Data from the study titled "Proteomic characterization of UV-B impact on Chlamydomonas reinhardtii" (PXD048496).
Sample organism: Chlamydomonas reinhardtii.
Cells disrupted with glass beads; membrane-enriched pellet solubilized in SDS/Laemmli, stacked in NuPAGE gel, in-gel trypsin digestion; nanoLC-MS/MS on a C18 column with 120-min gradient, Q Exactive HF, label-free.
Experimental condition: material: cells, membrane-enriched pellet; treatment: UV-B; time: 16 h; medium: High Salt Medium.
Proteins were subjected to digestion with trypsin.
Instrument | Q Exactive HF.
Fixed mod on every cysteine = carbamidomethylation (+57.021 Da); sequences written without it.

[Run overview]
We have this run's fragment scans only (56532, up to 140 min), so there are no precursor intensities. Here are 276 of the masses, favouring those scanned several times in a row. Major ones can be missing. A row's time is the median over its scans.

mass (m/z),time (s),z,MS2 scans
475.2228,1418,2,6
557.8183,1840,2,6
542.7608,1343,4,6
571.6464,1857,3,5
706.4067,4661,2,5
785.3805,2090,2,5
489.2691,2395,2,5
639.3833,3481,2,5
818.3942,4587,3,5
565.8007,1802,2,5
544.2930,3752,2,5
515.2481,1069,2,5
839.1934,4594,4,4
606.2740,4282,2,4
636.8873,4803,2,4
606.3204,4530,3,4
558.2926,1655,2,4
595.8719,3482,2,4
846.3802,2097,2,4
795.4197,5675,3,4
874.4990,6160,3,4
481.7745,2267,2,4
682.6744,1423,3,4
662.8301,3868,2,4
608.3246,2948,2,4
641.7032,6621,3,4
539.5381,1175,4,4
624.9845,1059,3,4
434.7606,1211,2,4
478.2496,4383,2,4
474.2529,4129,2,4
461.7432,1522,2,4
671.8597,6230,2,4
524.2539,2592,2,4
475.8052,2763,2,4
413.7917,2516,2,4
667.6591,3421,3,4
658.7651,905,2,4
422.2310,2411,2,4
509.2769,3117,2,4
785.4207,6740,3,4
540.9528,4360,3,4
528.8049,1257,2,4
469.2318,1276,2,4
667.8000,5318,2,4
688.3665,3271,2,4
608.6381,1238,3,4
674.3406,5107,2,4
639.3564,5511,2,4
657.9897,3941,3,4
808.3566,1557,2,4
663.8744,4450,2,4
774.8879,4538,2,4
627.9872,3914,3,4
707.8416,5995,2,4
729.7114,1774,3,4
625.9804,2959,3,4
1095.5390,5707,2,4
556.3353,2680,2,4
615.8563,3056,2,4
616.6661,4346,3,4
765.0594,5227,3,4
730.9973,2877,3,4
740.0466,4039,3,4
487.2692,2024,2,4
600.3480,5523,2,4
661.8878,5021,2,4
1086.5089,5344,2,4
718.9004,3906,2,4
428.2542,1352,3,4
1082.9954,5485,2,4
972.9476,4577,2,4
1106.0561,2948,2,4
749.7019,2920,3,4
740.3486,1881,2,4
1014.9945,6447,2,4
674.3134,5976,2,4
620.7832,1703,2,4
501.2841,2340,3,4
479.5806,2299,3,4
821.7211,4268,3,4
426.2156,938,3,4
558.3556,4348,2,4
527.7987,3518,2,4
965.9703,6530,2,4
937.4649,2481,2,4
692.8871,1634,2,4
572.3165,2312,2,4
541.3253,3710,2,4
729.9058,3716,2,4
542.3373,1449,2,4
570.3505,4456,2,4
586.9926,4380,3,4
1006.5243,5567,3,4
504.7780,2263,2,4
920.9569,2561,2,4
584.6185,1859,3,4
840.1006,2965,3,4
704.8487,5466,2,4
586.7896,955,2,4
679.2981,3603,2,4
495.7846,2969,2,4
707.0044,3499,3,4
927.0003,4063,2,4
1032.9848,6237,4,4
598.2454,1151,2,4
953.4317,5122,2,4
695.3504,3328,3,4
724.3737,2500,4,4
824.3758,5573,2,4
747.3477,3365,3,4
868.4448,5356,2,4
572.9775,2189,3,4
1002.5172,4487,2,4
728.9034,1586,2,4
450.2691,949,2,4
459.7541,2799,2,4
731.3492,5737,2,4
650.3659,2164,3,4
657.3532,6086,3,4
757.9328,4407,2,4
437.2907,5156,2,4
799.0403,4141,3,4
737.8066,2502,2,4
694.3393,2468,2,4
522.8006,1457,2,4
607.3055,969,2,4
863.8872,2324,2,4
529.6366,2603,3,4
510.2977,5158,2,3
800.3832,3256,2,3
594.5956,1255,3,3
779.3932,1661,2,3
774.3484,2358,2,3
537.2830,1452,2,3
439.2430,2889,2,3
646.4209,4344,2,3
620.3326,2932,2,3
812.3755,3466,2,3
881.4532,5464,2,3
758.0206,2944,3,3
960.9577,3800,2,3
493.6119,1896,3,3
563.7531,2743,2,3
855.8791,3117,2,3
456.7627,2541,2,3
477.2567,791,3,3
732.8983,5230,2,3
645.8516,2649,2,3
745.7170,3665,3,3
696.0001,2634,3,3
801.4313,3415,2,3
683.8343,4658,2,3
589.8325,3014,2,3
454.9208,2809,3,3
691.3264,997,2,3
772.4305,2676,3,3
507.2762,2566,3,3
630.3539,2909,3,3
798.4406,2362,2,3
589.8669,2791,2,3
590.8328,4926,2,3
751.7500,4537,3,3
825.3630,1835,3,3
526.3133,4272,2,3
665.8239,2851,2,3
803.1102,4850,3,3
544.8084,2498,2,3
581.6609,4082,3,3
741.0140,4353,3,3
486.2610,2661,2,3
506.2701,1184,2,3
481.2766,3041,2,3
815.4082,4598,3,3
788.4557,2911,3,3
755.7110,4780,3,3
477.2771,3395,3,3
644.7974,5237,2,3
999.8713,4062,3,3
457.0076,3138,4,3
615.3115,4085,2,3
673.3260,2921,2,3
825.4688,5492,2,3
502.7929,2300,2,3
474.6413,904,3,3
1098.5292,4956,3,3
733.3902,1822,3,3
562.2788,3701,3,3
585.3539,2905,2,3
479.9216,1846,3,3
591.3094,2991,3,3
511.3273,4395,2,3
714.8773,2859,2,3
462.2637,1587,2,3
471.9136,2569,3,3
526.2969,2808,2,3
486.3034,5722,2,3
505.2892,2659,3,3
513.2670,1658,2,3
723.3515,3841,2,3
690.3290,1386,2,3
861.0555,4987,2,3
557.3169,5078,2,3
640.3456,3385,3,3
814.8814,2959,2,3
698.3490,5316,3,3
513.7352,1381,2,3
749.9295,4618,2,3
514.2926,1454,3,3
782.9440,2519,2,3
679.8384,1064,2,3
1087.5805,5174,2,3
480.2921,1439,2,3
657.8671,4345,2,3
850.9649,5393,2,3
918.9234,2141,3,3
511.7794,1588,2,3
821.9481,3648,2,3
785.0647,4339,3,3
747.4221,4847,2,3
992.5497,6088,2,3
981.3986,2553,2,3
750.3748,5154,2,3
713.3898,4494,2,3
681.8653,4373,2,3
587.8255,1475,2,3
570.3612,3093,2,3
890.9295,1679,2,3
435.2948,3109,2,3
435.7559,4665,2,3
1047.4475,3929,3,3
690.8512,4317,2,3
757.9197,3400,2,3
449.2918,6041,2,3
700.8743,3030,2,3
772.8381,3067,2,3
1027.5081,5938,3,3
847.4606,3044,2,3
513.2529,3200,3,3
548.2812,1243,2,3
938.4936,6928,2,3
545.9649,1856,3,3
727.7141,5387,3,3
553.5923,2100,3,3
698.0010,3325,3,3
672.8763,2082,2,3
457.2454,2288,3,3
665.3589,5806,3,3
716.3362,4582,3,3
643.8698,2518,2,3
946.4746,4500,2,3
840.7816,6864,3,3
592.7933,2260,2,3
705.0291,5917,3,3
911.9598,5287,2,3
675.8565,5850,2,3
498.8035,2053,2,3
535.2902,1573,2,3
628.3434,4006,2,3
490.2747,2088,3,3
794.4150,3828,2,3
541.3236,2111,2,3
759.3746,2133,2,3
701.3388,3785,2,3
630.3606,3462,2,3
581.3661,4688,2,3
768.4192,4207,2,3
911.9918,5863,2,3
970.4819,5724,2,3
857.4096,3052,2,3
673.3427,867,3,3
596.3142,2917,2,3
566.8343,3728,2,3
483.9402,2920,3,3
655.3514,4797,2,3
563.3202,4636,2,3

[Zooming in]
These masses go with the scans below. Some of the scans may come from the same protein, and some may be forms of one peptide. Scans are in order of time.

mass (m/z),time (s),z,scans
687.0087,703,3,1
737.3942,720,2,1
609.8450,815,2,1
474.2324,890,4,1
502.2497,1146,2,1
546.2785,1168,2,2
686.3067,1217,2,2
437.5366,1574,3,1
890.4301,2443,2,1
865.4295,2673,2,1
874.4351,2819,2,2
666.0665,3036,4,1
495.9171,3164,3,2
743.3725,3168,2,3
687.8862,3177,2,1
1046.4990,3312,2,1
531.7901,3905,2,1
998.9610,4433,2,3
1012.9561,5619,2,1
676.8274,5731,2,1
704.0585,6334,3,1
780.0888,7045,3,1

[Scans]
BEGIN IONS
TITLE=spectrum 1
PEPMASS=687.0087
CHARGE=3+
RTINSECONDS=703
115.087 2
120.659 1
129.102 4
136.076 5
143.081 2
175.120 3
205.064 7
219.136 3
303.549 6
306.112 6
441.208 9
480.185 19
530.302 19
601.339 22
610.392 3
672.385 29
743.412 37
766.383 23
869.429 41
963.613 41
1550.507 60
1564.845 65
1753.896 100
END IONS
Candidates: {"M(+15.99)GTASQRPGTGQQAAAAAAAAR": "probable"}
Source protein: Intraflagellar transport protein 74 (IFT74, Q6RCE1)
Labelled peaks: 175.120: y(1) | 530.302: y(6) | 601.339: y(7) | 672.385: y(8) | 743.412: y(9) | 1753.896: y(19) | 205.064: b(2) | 306.112: b(3) | 115.087: AA-CO internal | 143.081: AA internal | 441.208: PGTGQ internal

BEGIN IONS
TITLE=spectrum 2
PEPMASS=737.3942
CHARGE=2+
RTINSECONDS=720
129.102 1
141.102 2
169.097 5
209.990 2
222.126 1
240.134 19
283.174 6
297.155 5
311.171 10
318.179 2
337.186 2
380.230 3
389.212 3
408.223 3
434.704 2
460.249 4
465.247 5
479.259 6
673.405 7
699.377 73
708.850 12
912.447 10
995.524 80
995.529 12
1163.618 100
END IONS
Candidates: {"APAAPAPAQPAAAAGGGK": "secure"}
Source protein: ACB domain-containing protein (CHLRE_02g074650v5, A0A2K3E021)
Labelled peaks: 318.179: y(4) | 389.212: y(5) | 460.249: y(6) | 699.377: y(9) | 995.529: y(12) | 1163.618: y(14) | 169.097: b(2) | 240.134: b(3) | 311.171: b(4) | 408.223: b(5) | 479.259: b(6) | 129.102: y(1)-H2O | 222.126: b(3)-H2O | 141.102: a(2) | 283.174: a(4) | 380.230: a(5) | 297.155: PAQ internal | 337.186: PAAP internal | 465.247: PAPAQ internal

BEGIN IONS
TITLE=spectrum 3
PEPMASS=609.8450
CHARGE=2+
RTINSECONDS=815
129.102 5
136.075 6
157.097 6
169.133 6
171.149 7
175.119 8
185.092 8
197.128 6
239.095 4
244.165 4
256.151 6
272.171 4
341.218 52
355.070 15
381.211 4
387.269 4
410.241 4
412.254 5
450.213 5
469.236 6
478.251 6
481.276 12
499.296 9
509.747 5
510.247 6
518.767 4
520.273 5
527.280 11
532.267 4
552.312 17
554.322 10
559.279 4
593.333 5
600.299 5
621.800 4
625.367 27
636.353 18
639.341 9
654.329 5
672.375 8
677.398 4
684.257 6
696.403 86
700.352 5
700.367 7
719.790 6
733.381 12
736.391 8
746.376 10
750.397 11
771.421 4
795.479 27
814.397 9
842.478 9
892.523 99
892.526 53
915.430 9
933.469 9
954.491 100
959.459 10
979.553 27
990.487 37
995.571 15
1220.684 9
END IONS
Candidates: {"AAPSPVAAAAAPPK": "secure"}
Source protein: methylmalonate-semialdehyde dehydrogenase (CoA acylating) (CHLRE_16g675650v5, A8J3L9)
Labelled peaks: 244.165: y(2) | 341.218: y(3) | 412.254: y(4) | 554.322: y(6) | 625.367: y(7) | 696.403: y(8) | 795.479: y(9) | 892.526: y(10) | 979.553: y(11) | 736.391: b(9) | 129.102: y(1)-H2O | 481.276: y(11)-H2O(2+) | 381.211: PSPV internal | 410.241: PVAAA internal

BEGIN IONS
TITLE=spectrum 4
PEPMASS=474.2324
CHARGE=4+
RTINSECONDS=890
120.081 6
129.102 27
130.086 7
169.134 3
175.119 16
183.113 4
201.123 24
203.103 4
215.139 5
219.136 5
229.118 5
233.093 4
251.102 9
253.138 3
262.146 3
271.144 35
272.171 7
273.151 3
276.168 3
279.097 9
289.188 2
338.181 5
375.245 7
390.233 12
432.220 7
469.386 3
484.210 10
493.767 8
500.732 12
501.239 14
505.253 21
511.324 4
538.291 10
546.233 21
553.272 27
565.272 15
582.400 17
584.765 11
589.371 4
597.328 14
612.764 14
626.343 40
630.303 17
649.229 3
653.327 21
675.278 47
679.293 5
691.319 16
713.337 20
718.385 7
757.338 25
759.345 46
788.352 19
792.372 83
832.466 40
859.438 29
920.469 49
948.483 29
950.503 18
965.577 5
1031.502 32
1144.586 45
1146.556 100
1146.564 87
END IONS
Candidates: {"YDIENLPEKTDADKDK": "probable"}
Source protein: TMEM205-like domain-containing protein (CHLRE_11g477500v5, A0A2K3D8G1)
Labelled peaks: 390.233: y(3) | 505.253: y(4) | 253.138: y(4)(2+) | 691.319: y(6) | 792.372: y(7) | 920.469: y(8) | 1146.564: y(10) | 279.097: b(2) | 129.102: y(1)-H2O | 130.086: y(1)-NH3 | 1031.502: y(9)-H2O | 565.272: y(10)-NH3(2+) | 251.102: a(2)

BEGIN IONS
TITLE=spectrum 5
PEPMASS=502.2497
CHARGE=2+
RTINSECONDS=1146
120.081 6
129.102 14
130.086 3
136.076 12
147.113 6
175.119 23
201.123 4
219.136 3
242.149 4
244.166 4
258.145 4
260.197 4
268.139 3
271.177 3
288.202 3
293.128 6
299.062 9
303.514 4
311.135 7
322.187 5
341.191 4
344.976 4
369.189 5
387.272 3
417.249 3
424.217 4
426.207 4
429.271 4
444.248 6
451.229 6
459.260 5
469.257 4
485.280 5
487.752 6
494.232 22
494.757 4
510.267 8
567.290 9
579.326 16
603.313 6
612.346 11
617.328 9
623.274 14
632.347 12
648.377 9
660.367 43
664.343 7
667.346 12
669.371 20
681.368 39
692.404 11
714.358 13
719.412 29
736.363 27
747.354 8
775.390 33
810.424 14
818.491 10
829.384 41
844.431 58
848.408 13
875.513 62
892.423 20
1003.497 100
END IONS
Candidates: {"(-17.03)-QRLEGFDR": "secure"}
Source protein: Uncharacterized protein (CHLRE_07g319300v5, A0A2K3DIY0)
Labelled peaks: 175.119: y(1) | 494.232: y(4) | 623.274: y(5) | 736.363: y(6) | 268.139: b(2) | 510.267: b(4) | 567.290: b(5) | 714.358: b(6) | 829.384: b(7) | 1003.497: precursor | 120.081: F immonium

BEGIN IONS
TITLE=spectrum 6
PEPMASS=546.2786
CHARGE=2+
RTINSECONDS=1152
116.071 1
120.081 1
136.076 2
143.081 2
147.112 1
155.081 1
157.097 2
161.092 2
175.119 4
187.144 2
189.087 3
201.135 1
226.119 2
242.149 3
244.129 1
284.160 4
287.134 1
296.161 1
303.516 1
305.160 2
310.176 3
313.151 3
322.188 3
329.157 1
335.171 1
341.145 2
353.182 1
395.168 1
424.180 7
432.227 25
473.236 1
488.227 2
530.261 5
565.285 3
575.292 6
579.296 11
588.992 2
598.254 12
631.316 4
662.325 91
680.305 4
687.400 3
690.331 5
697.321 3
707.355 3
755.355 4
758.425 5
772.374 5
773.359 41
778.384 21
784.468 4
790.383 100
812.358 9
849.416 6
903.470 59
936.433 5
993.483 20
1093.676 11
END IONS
Candidates: {"STLQSD(-18.01)GVFR": "probable"}
Source protein: Photosystem II CP47 reaction center protein (psbB, P37255)
Labelled peaks: 175.119: y(1) | 322.188: y(2) | 575.292: y(5) | 662.325: y(6) | 790.383: y(7) | 903.470: y(8) | 189.087: b(2) | 305.160: y(2)-NH3 | 772.374: y(7)-H2O | 773.359: y(7)-NH3 | 284.160: b(3)-H2O | 161.092: a(2) | 157.097: GV internal | 242.149: LQ internal | 341.145: SD(-18.01)GV internal | 120.081: F immonium

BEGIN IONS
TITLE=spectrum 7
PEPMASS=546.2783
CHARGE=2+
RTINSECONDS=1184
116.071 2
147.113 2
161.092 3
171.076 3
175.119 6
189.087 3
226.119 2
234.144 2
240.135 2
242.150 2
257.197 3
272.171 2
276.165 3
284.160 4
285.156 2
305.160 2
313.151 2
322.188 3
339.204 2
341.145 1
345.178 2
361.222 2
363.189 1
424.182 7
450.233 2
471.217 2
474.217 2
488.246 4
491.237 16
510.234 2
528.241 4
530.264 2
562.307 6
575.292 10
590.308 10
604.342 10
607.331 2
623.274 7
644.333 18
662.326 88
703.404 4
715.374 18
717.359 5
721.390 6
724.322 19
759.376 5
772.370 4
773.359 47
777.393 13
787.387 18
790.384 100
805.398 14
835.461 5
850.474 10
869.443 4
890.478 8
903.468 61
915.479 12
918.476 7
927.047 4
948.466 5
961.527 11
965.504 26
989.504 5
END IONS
Same precursor as scan 6. Recurring here: that scan's b(2), y(1), y(2), y(5), y(6), y(7) and y(8).
Candidates: {"STLQSD(-18.01)GVFR": "probable"}
Source protein: Photosystem II CP47 reaction center protein (psbB, P37255)
Labelled peaks: 175.119: y(1) | 322.188: y(2) | 575.292: y(5) | 662.326: y(6) | 790.384: y(7) | 903.468: y(8) | 189.087: b(2) | 305.160: y(2)-NH3 | 772.370: y(7)-H2O | 773.359: y(7)-NH3 | 171.076: b(2)-H2O | 284.160: b(3)-H2O | 161.092: a(2) | 242.150: LQ internal | 341.145: SD(-18.01)GV internal

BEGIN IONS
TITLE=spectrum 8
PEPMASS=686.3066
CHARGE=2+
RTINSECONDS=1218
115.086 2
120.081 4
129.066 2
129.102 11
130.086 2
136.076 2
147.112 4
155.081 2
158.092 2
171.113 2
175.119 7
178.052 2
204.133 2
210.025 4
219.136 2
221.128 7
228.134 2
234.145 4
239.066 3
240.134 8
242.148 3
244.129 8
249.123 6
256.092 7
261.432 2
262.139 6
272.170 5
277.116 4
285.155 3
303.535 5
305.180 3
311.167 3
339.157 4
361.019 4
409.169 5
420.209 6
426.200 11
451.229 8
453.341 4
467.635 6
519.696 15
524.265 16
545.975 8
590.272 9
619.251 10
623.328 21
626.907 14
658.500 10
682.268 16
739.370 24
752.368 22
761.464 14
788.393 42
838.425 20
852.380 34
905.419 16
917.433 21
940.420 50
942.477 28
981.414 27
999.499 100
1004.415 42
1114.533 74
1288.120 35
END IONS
Candidates: {"AATFEGLM(+15.99)DDASK": "probable"}
Source protein: Calmodulin (CHLRE_03g202950v5, A0A2K3DZB3)
Labelled peaks: 147.112: y(1) | 234.145: y(2) | 305.180: y(3) | 420.209: y(4) | 682.268: y(6) | 852.380: y(8) | 981.414: y(9) | 244.129: b(3) | 129.102: y(1)-H2O | 130.086: y(1)-NH3 | 115.086: a(2) | 120.081: F immonium

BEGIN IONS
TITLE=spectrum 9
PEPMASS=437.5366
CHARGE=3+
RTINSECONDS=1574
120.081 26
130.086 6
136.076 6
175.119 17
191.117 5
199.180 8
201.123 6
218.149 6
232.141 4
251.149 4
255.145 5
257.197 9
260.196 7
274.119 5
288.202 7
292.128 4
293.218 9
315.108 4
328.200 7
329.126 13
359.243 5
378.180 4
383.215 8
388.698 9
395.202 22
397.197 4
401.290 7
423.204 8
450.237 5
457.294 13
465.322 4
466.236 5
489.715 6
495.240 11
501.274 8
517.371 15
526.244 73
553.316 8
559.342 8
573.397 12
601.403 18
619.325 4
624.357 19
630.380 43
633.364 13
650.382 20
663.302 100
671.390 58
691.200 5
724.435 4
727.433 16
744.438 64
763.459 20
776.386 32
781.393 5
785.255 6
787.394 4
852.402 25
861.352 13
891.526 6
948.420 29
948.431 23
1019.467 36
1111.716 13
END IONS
Candidates: {"GSFAGDLHMYGR": "secure"}
Source protein: methylmalonate-semialdehyde dehydrogenase (CoA acylating) (CHLRE_16g675650v5, A8J3L9)
Labelled peaks: 175.119: y(1) | 232.141: y(2) | 395.202: y(3) | 526.244: y(4) | 663.302: y(5) | 776.386: y(6) | 388.698: y(6)(2+) | 948.431: y(8) | 1019.467: y(9) | 292.128: b(3) | 378.180: y(3)-NH3 | 274.119: b(3)-H2O | 120.081: F immonium | 136.076: Y immonium

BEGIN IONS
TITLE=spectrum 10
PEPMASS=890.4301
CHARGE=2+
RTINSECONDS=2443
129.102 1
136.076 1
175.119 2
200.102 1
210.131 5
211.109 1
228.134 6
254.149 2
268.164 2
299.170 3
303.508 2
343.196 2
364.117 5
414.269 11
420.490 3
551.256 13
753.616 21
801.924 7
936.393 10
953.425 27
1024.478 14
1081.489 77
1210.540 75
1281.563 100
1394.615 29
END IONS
Candidates: {"VQASLAEGASLSDAW(+31.99)SR": "probable"}
Source protein: Photosystem II CP47 reaction center protein (psbB, P37255)
Labelled peaks: 175.119: y(1) | 551.256: y(4) | 953.425: y(8) | 1024.478: y(9) | 1081.489: y(10) | 1210.540: y(11) | 1281.563: y(12) | 228.134: b(2) | 299.170: b(3) | 936.393: y(8)-NH3 | 211.109: b(2)-NH3 | 200.102: QA internal | 343.196: ASLA internal

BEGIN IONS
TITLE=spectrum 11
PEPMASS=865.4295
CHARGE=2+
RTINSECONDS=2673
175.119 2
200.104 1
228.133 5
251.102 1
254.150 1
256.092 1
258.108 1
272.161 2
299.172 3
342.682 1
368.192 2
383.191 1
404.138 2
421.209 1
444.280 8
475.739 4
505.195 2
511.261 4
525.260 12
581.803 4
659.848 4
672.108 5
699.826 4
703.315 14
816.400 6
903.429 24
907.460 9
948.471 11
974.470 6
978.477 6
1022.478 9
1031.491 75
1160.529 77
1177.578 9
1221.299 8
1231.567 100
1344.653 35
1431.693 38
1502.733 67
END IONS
Relative to scan 10, the neutral mass is about 50.00 Da lighter. Recurring here: scan 10's b(2), b(3) and y(1). Moved by the same mass: that scan's y(8) to 903.429, y(9) to 974.470, y(10) to 1031.491, y(11) to 1160.529, y(12) to 1231.567.
Candidates: {"VQASLAEGASLSD(-18.01)AWSR": "uncertain", "VQASLAEGASLSDAWS(-18.01)R": "outside chance", "VQASLAEGASLS(-18.01)DAWSR": "outside chance"}
The doubt is over which residue is modified.
Source protein: Photosystem II CP47 reaction center protein (psbB, P37255)
Labelled peaks, taking the likeliest candidate: 175.119: y(1) | 703.315: y(6) | 816.400: y(7) | 903.429: y(8) | 974.470: y(9) | 1031.491: y(10) | 1160.529: y(11) | 1231.567: y(12) | 1344.653: y(13) | 1431.693: y(14) | 1502.733: y(15) | 228.133: b(2) | 299.172: b(3) | 368.192: b(4)-H2O | 200.104: QA internal | 254.150: ASL-H2O internal | 256.092: SD(-18.01)A internal | 258.108: AEG internal | 272.161: ASL internal

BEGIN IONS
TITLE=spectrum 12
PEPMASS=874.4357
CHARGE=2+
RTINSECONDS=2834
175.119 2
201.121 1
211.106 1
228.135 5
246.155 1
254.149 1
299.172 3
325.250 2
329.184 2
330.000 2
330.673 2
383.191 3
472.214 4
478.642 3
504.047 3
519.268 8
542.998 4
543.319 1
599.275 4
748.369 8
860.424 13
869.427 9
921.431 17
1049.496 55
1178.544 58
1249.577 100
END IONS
Relative to scan 10, this peptide measures about 31.99 Da lighter. Recurring here: that scan's b(2), b(3) and y(1). Shifted by that mass: that scan's y(4) to 519.268, y(8) to 921.431, y(10) to 1049.496, y(11) to 1178.544, y(12) to 1249.577.
Candidates: {"VQASLAEGASLSDAWSR": "secure"}
Source protein: Photosystem II CP47 reaction center protein (psbB, P37255)
Labelled peaks: 175.119: y(1) | 519.268: y(4) | 921.431: y(8) | 1049.496: y(10) | 1178.544: y(11) | 1249.577: y(12) | 228.135: b(2) | 299.172: b(3) | 211.106: b(2)-NH3 | 329.184: GASL internal

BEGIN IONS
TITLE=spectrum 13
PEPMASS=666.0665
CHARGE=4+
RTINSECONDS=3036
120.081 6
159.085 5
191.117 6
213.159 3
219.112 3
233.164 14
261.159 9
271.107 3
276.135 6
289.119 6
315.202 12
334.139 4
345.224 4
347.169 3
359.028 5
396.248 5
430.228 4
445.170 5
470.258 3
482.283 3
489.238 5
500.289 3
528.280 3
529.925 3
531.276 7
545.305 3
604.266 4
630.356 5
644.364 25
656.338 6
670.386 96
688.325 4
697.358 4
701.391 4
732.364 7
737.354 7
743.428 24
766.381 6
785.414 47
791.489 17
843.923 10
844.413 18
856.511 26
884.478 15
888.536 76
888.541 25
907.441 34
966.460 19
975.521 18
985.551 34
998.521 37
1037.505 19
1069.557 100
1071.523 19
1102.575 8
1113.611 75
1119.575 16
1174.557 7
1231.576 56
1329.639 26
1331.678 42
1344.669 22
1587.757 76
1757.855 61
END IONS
Candidates: {"TGAMNSGDGIAVGWLGHASFKDQEGR": "probable"}
Source protein: Photosystem II CP47 reaction center protein (psbB, P37255)
Labelled peaks: 489.238: y(4) | 604.266: y(5) | 732.364: y(6) | 966.460: y(8) | 1037.505: y(9) | 1174.557: y(10) | 1231.576: y(11) | 1344.669: y(12) | 1587.757: y(14) | 529.925: y(14)(3+) | 843.923: y(15)(2+) | 1757.855: y(16) | 120.081: F immonium
Apparently also in the isolation window: FLANVDPIDVAR (2+, m/z 665.36): 261.159: b(2) | 345.224: y(3) | 545.305: b(5) | 670.386: y(6) | 785.414: y(7) | 884.478: y(8) | 998.521: y(9) | 1069.557: y(10)

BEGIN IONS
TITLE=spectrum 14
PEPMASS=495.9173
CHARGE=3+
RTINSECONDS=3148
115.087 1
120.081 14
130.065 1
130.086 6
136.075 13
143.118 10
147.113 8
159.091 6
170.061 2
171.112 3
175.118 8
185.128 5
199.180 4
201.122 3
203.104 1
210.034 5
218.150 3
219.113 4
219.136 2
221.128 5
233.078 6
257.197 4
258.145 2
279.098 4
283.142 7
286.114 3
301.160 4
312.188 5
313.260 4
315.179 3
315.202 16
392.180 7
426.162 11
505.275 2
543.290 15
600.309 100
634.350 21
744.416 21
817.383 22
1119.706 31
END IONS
Candidates: {"LAFYDYIGNNPAK": "secure"}
Source protein: Photosystem II CP47 reaction center protein (psbB, P37255)
Labelled peaks: 147.113: y(1) | 218.150: y(2) | 315.202: y(3) | 543.290: y(5) | 600.309: y(6) | 185.128: b(2) | 130.086: y(1)-NH3 | 201.122: y(2)-NH3 | 143.118: IG-CO internal | 171.112: IG internal | 219.113: AF internal | 279.098: YD internal | 283.142: NPA internal | 286.114: GNN internal | 392.180: DYI internal | 120.081: F immonium | 136.075: Y immonium

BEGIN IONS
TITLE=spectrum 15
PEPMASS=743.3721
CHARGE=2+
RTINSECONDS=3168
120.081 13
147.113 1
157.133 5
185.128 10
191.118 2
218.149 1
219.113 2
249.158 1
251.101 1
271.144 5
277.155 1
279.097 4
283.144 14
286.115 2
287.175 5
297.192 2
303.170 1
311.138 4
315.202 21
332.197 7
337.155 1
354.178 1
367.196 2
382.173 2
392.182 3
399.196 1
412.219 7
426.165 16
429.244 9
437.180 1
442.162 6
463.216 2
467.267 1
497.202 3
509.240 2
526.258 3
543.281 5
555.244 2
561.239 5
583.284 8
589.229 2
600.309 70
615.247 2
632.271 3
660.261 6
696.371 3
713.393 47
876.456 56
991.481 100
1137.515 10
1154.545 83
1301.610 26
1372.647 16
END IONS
The same neutral mass as scan 14, at another charge and at about the same time. Recurring here: scan 14's b(2), y(1), y(2), y(3) and y(6).
Candidates: {"LAFYDYIGNNPAK": "secure"}
Source protein: Photosystem II CP47 reaction center protein (psbB, P37255)
Labelled peaks: 147.113: y(1) | 218.149: y(2) | 315.202: y(3) | 429.244: y(4) | 600.309: y(6) | 713.393: y(7) | 876.456: y(8) | 991.481: y(9) | 1154.545: y(10) | 1301.610: y(11) | 1372.647: y(12) | 185.128: b(2) | 332.197: b(3) | 297.192: y(3)-H2O | 412.219: y(4)-NH3 | 526.258: y(5)-NH3 | 583.284: y(6)-NH3 | 696.371: y(7)-NH3 | 1137.515: y(10)-NH3 | 157.133: a(2) | 191.118: AF-CO internal | 219.113: AF internal | 249.158: YI-CO internal | 251.101: YD-CO internal | 277.155: YI internal | 279.097: YD internal | 283.144: FY-CO internal | 286.115: GNN internal | 311.138: FY internal | 382.173: AFY internal | 392.182: DYI internal | 399.196: IGNN internal | 426.165: FYD internal | 442.162: YDY internal | 497.202: AFYD internal | 555.244: YDYI internal | 589.229: FYDY internal | 120.081: F immonium

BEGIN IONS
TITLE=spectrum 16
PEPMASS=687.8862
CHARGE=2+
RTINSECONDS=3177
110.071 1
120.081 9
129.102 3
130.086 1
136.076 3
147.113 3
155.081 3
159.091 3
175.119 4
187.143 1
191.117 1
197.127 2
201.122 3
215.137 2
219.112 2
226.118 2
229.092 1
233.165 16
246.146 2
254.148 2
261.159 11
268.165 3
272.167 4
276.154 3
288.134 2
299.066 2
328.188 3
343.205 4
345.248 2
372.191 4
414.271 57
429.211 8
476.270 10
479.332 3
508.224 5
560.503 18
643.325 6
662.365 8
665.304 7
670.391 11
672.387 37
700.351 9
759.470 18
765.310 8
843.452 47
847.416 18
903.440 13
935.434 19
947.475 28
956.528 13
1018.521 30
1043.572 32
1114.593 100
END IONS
Candidates: {"LFASLGNPVSLEK": "secure"}
Source protein: Calmodulin (CHLRE_03g202950v5, A0A2K3DZB3)
Labelled peaks: 147.113: y(1) | 276.154: y(2) | 476.270: y(4) | 672.387: y(6) | 843.452: y(8) | 956.528: y(9) | 1043.572: y(10) | 1114.593: y(11) | 261.159: b(2) | 129.102: y(1)-H2O | 130.086: y(1)-NH3 | 328.188: y(6)-NH3(2+) | 233.165: a(2) | 191.117: FA-CO internal | 197.127: PV internal | 201.122: SL internal | 219.112: FA internal | 120.081: F immonium

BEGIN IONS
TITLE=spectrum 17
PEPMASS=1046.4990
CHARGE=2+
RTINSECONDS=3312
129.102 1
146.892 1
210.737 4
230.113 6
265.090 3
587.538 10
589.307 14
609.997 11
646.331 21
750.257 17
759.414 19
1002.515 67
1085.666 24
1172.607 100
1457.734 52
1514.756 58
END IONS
Candidates: {"TGAM(+15.99)NSGDGIAVGWLGHASFK": "probable"}
Source protein: Photosystem II CP47 reaction center protein (psbB, P37255)
Labelled peaks: 589.307: y(5) | 646.331: y(6) | 759.414: y(7) | 1002.515: y(9) | 1172.607: y(11) | 1457.734: y(14) | 1514.756: y(15) | 230.113: b(3) | 129.102: y(1)-H2O

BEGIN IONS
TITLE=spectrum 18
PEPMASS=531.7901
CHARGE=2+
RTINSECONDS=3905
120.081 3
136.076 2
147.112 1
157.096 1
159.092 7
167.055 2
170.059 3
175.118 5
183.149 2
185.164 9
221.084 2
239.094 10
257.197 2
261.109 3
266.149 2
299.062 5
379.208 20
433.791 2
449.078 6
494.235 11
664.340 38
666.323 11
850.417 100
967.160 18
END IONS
Candidates: {"LVWGIDGFR": "secure"}
Source protein: Uncharacterized protein (CHLRE_03g177350v5, A8IDT3)
Labelled peaks: 175.118: y(1) | 379.208: y(3) | 494.235: y(4) | 664.340: y(6) | 850.417: y(7) | 185.164: a(2) | 120.081: F immonium | 159.092: W immonium

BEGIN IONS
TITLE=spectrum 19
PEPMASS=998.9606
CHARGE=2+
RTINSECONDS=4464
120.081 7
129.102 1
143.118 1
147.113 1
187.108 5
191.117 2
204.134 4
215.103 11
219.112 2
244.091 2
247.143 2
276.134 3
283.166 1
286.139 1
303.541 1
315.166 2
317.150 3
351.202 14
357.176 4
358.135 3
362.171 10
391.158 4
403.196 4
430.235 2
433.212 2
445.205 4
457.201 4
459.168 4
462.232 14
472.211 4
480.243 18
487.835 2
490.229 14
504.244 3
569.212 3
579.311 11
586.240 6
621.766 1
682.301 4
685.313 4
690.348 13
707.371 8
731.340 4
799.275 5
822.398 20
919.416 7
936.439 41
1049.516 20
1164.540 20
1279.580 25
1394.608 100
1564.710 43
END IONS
Candidates: {"DVFAGIDDDINDQVEFGK": "secure"}
Source protein: Photosystem II CP47 reaction center protein (psbB, P37255)
Labelled peaks: 147.113: y(1) | 204.134: y(2) | 351.202: y(3) | 480.243: y(4) | 579.311: y(5) | 707.371: y(6) | 822.398: y(7) | 936.439: y(8) | 1049.516: y(9) | 1164.540: y(10) | 1279.580: y(11) | 1394.608: y(12) | 1564.710: y(14) | 215.103: b(2) | 362.171: b(3) | 433.212: b(4) | 490.229: b(5) | 129.102: y(1)-H2O | 462.232: y(4)-H2O | 690.348: y(6)-NH3 | 919.416: y(8)-NH3 | 187.108: a(2) | 191.117: FA-CO internal | 219.112: FA internal | 244.091: DQ internal | 247.143: VF internal | 276.134: FAG internal | 286.139: GID internal | 357.176: QVE internal | 358.135: NDQ internal | 457.201: NDQV internal | 459.168: IDDD internal | 504.244: QVEF internal | 120.081: F immonium

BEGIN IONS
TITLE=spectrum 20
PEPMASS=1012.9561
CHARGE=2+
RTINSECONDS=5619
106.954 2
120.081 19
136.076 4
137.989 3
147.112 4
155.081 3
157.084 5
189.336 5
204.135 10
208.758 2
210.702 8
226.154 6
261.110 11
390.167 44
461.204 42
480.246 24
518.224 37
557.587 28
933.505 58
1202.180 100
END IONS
Candidates: {"(+27.99)-DVFAGIDDDINDQVEFGK": "uncertain"}
Source protein: Photosystem II CP47 reaction center protein (psbB, P37255), if the peptide is right
Labelled peaks: 147.112: y(1) | 204.135: y(2) | 480.246: y(4) | 390.167: b(3) | 461.204: b(4) | 518.224: b(5) | 120.081: F immonium

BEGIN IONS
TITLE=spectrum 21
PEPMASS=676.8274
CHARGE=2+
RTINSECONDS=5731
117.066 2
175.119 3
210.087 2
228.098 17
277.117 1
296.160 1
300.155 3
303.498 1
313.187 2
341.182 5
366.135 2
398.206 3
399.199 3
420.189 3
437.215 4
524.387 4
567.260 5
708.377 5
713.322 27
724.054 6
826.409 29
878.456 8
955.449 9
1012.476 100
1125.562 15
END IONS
Candidates: {"(+27.99)-AQLGEIFEFDR": "probable"}
Source protein: Photosystem II CP47 reaction center protein (psbB, P37255)
Labelled peaks: 175.119: y(1) | 437.215: y(3) | 713.322: y(5) | 826.409: y(6) | 955.449: y(7) | 1012.476: y(8) | 1125.562: y(9) | 228.098: b(2) | 341.182: b(3) | 398.206: b(4) | 420.189: y(3)-NH3 | 210.087: b(2)-H2O | 313.187: a(3) | 277.117: FE internal | 300.155: LGE internal

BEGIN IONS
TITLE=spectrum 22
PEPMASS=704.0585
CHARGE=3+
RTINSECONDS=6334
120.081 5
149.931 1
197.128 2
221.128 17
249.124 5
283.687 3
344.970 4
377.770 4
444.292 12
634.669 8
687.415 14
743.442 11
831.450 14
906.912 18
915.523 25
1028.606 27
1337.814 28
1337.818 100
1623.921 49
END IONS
Candidates: {"TFFETFPVLLLDKDGIVR": "probable"}
Source protein: Photosystem II CP47 reaction center protein (psbB, P37255)
Labelled peaks: 444.292: y(4) | 687.415: y(6) | 915.523: y(8) | 1028.606: y(9) | 1337.814: y(12) | 249.124: b(2) | 221.128: a(2) | 120.081: F immonium

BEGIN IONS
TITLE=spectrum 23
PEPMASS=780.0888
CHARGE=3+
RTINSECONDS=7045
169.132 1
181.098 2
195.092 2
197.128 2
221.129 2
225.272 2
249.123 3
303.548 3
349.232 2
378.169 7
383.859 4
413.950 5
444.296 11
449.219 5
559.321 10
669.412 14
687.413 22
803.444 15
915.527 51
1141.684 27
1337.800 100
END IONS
Relative to scan 22, this peptide measures about 228.09 Da heavier. Recurring here: scan 22's y(4), y(6), y(8) and y(12).
Candidates: {"MPTFFETFPVLLLDKDGIVR": "probable"}
Source protein: Photosystem II CP47 reaction center protein (psbB, P37255)
Labelled peaks: 444.296: y(4) | 559.321: y(5) | 687.413: y(6) | 915.527: y(8) | 1141.684: y(10) | 1337.800: y(12) | 669.412: y(12)(2+) | 169.132: PV-CO internal | 197.128: PV internal | 221.129: TF-CO internal | 249.123: TF internal | 378.169: FET internal

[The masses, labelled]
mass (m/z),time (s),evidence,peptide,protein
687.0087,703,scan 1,M(+15.99)GTASQRPGTGQQAAAAAAAAR,IFT74
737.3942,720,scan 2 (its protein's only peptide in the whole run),APAAPAPAQPAAAAGGGK,ACB domain-containing protein (A0A2K3E021) (rests on one peptide)
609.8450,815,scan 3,AAPSPVAAAAAPPK,methylmalonate-semialdehyde dehydrogenase (CoA acylating) (A8J3L9)
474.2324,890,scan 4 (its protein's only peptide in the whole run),YDIENLPEKTDADKDK,TMEM205-like domain-containing protein (A0A2K3D8G1) (rests on one peptide)
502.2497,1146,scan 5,(-17.03)-QRLEGFDR,Uncharacterized protein (A0A2K3DIY0)
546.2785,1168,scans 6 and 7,STLQSD(-18.01)GVFR,psbB
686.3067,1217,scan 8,AATFEGLM(+15.99)DDASK,Calmodulin (A0A2K3DZB3)
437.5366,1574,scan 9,GSFAGDLHMYGR,methylmalonate-semialdehyde dehydrogenase (CoA acylating) (A8J3L9)
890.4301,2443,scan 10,VQASLAEGASLSDAW(+31.99)SR,psbB
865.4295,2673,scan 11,VQASLAEGASLSD(-18.01)AWSR (site uncertain),psbB
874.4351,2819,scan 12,VQASLAEGASLSDAWSR,psbB
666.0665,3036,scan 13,TGAMNSGDGIAVGWLGHASFKDQEGR,psbB
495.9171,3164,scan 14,LAFYDYIGNNPAK,psbB
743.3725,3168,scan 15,LAFYDYIGNNPAK,psbB
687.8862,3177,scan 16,LFASLGNPVSLEK,Calmodulin (A0A2K3DZB3)
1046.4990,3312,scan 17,TGAM(+15.99)NSGDGIAVGWLGHASFK,psbB
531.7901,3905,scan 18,LVWGIDGFR,Uncharacterized protein (A8IDT3)
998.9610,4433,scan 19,DVFAGIDDDINDQVEFGK,psbB
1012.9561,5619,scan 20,(+27.99)-DVFAGIDDDINDQVEFGK (only a guess),"psbB, if the peptide is right"
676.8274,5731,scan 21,(+27.99)-AQLGEIFEFDR,psbB
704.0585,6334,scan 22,TFFETFPVLLLDKDGIVR,psbB
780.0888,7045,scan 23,MPTFFETFPVLLLDKDGIVR,psbB

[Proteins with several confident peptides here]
- Scans 3 and 9: 2 peptides of methylmalonate-semialdehyde dehydrogenase (CoA acylating) (CHLRE_16g675650v5, A8J3L9). These scans cover residues 22-35 and 486-497 of its 553 residues.
- Scans 6, 7, 10, 11, 12, 13, 14, 15, 17, 19, 21, 22 and 23: 9 peptides of Photosystem II CP47 reaction center protein (psbB, P37255). These scans cover residues 288-304, 309-321, 327-352, 359-378, 424-444 and 477-494 of its 508 residues. Scan 20 may belong here too.
- Scans 8 and 16: 2 peptides of Calmodulin (CHLRE_03g202950v5, A0A2K3DZB3). These scans cover residues 36-48 and 159-171 of its 357 residues.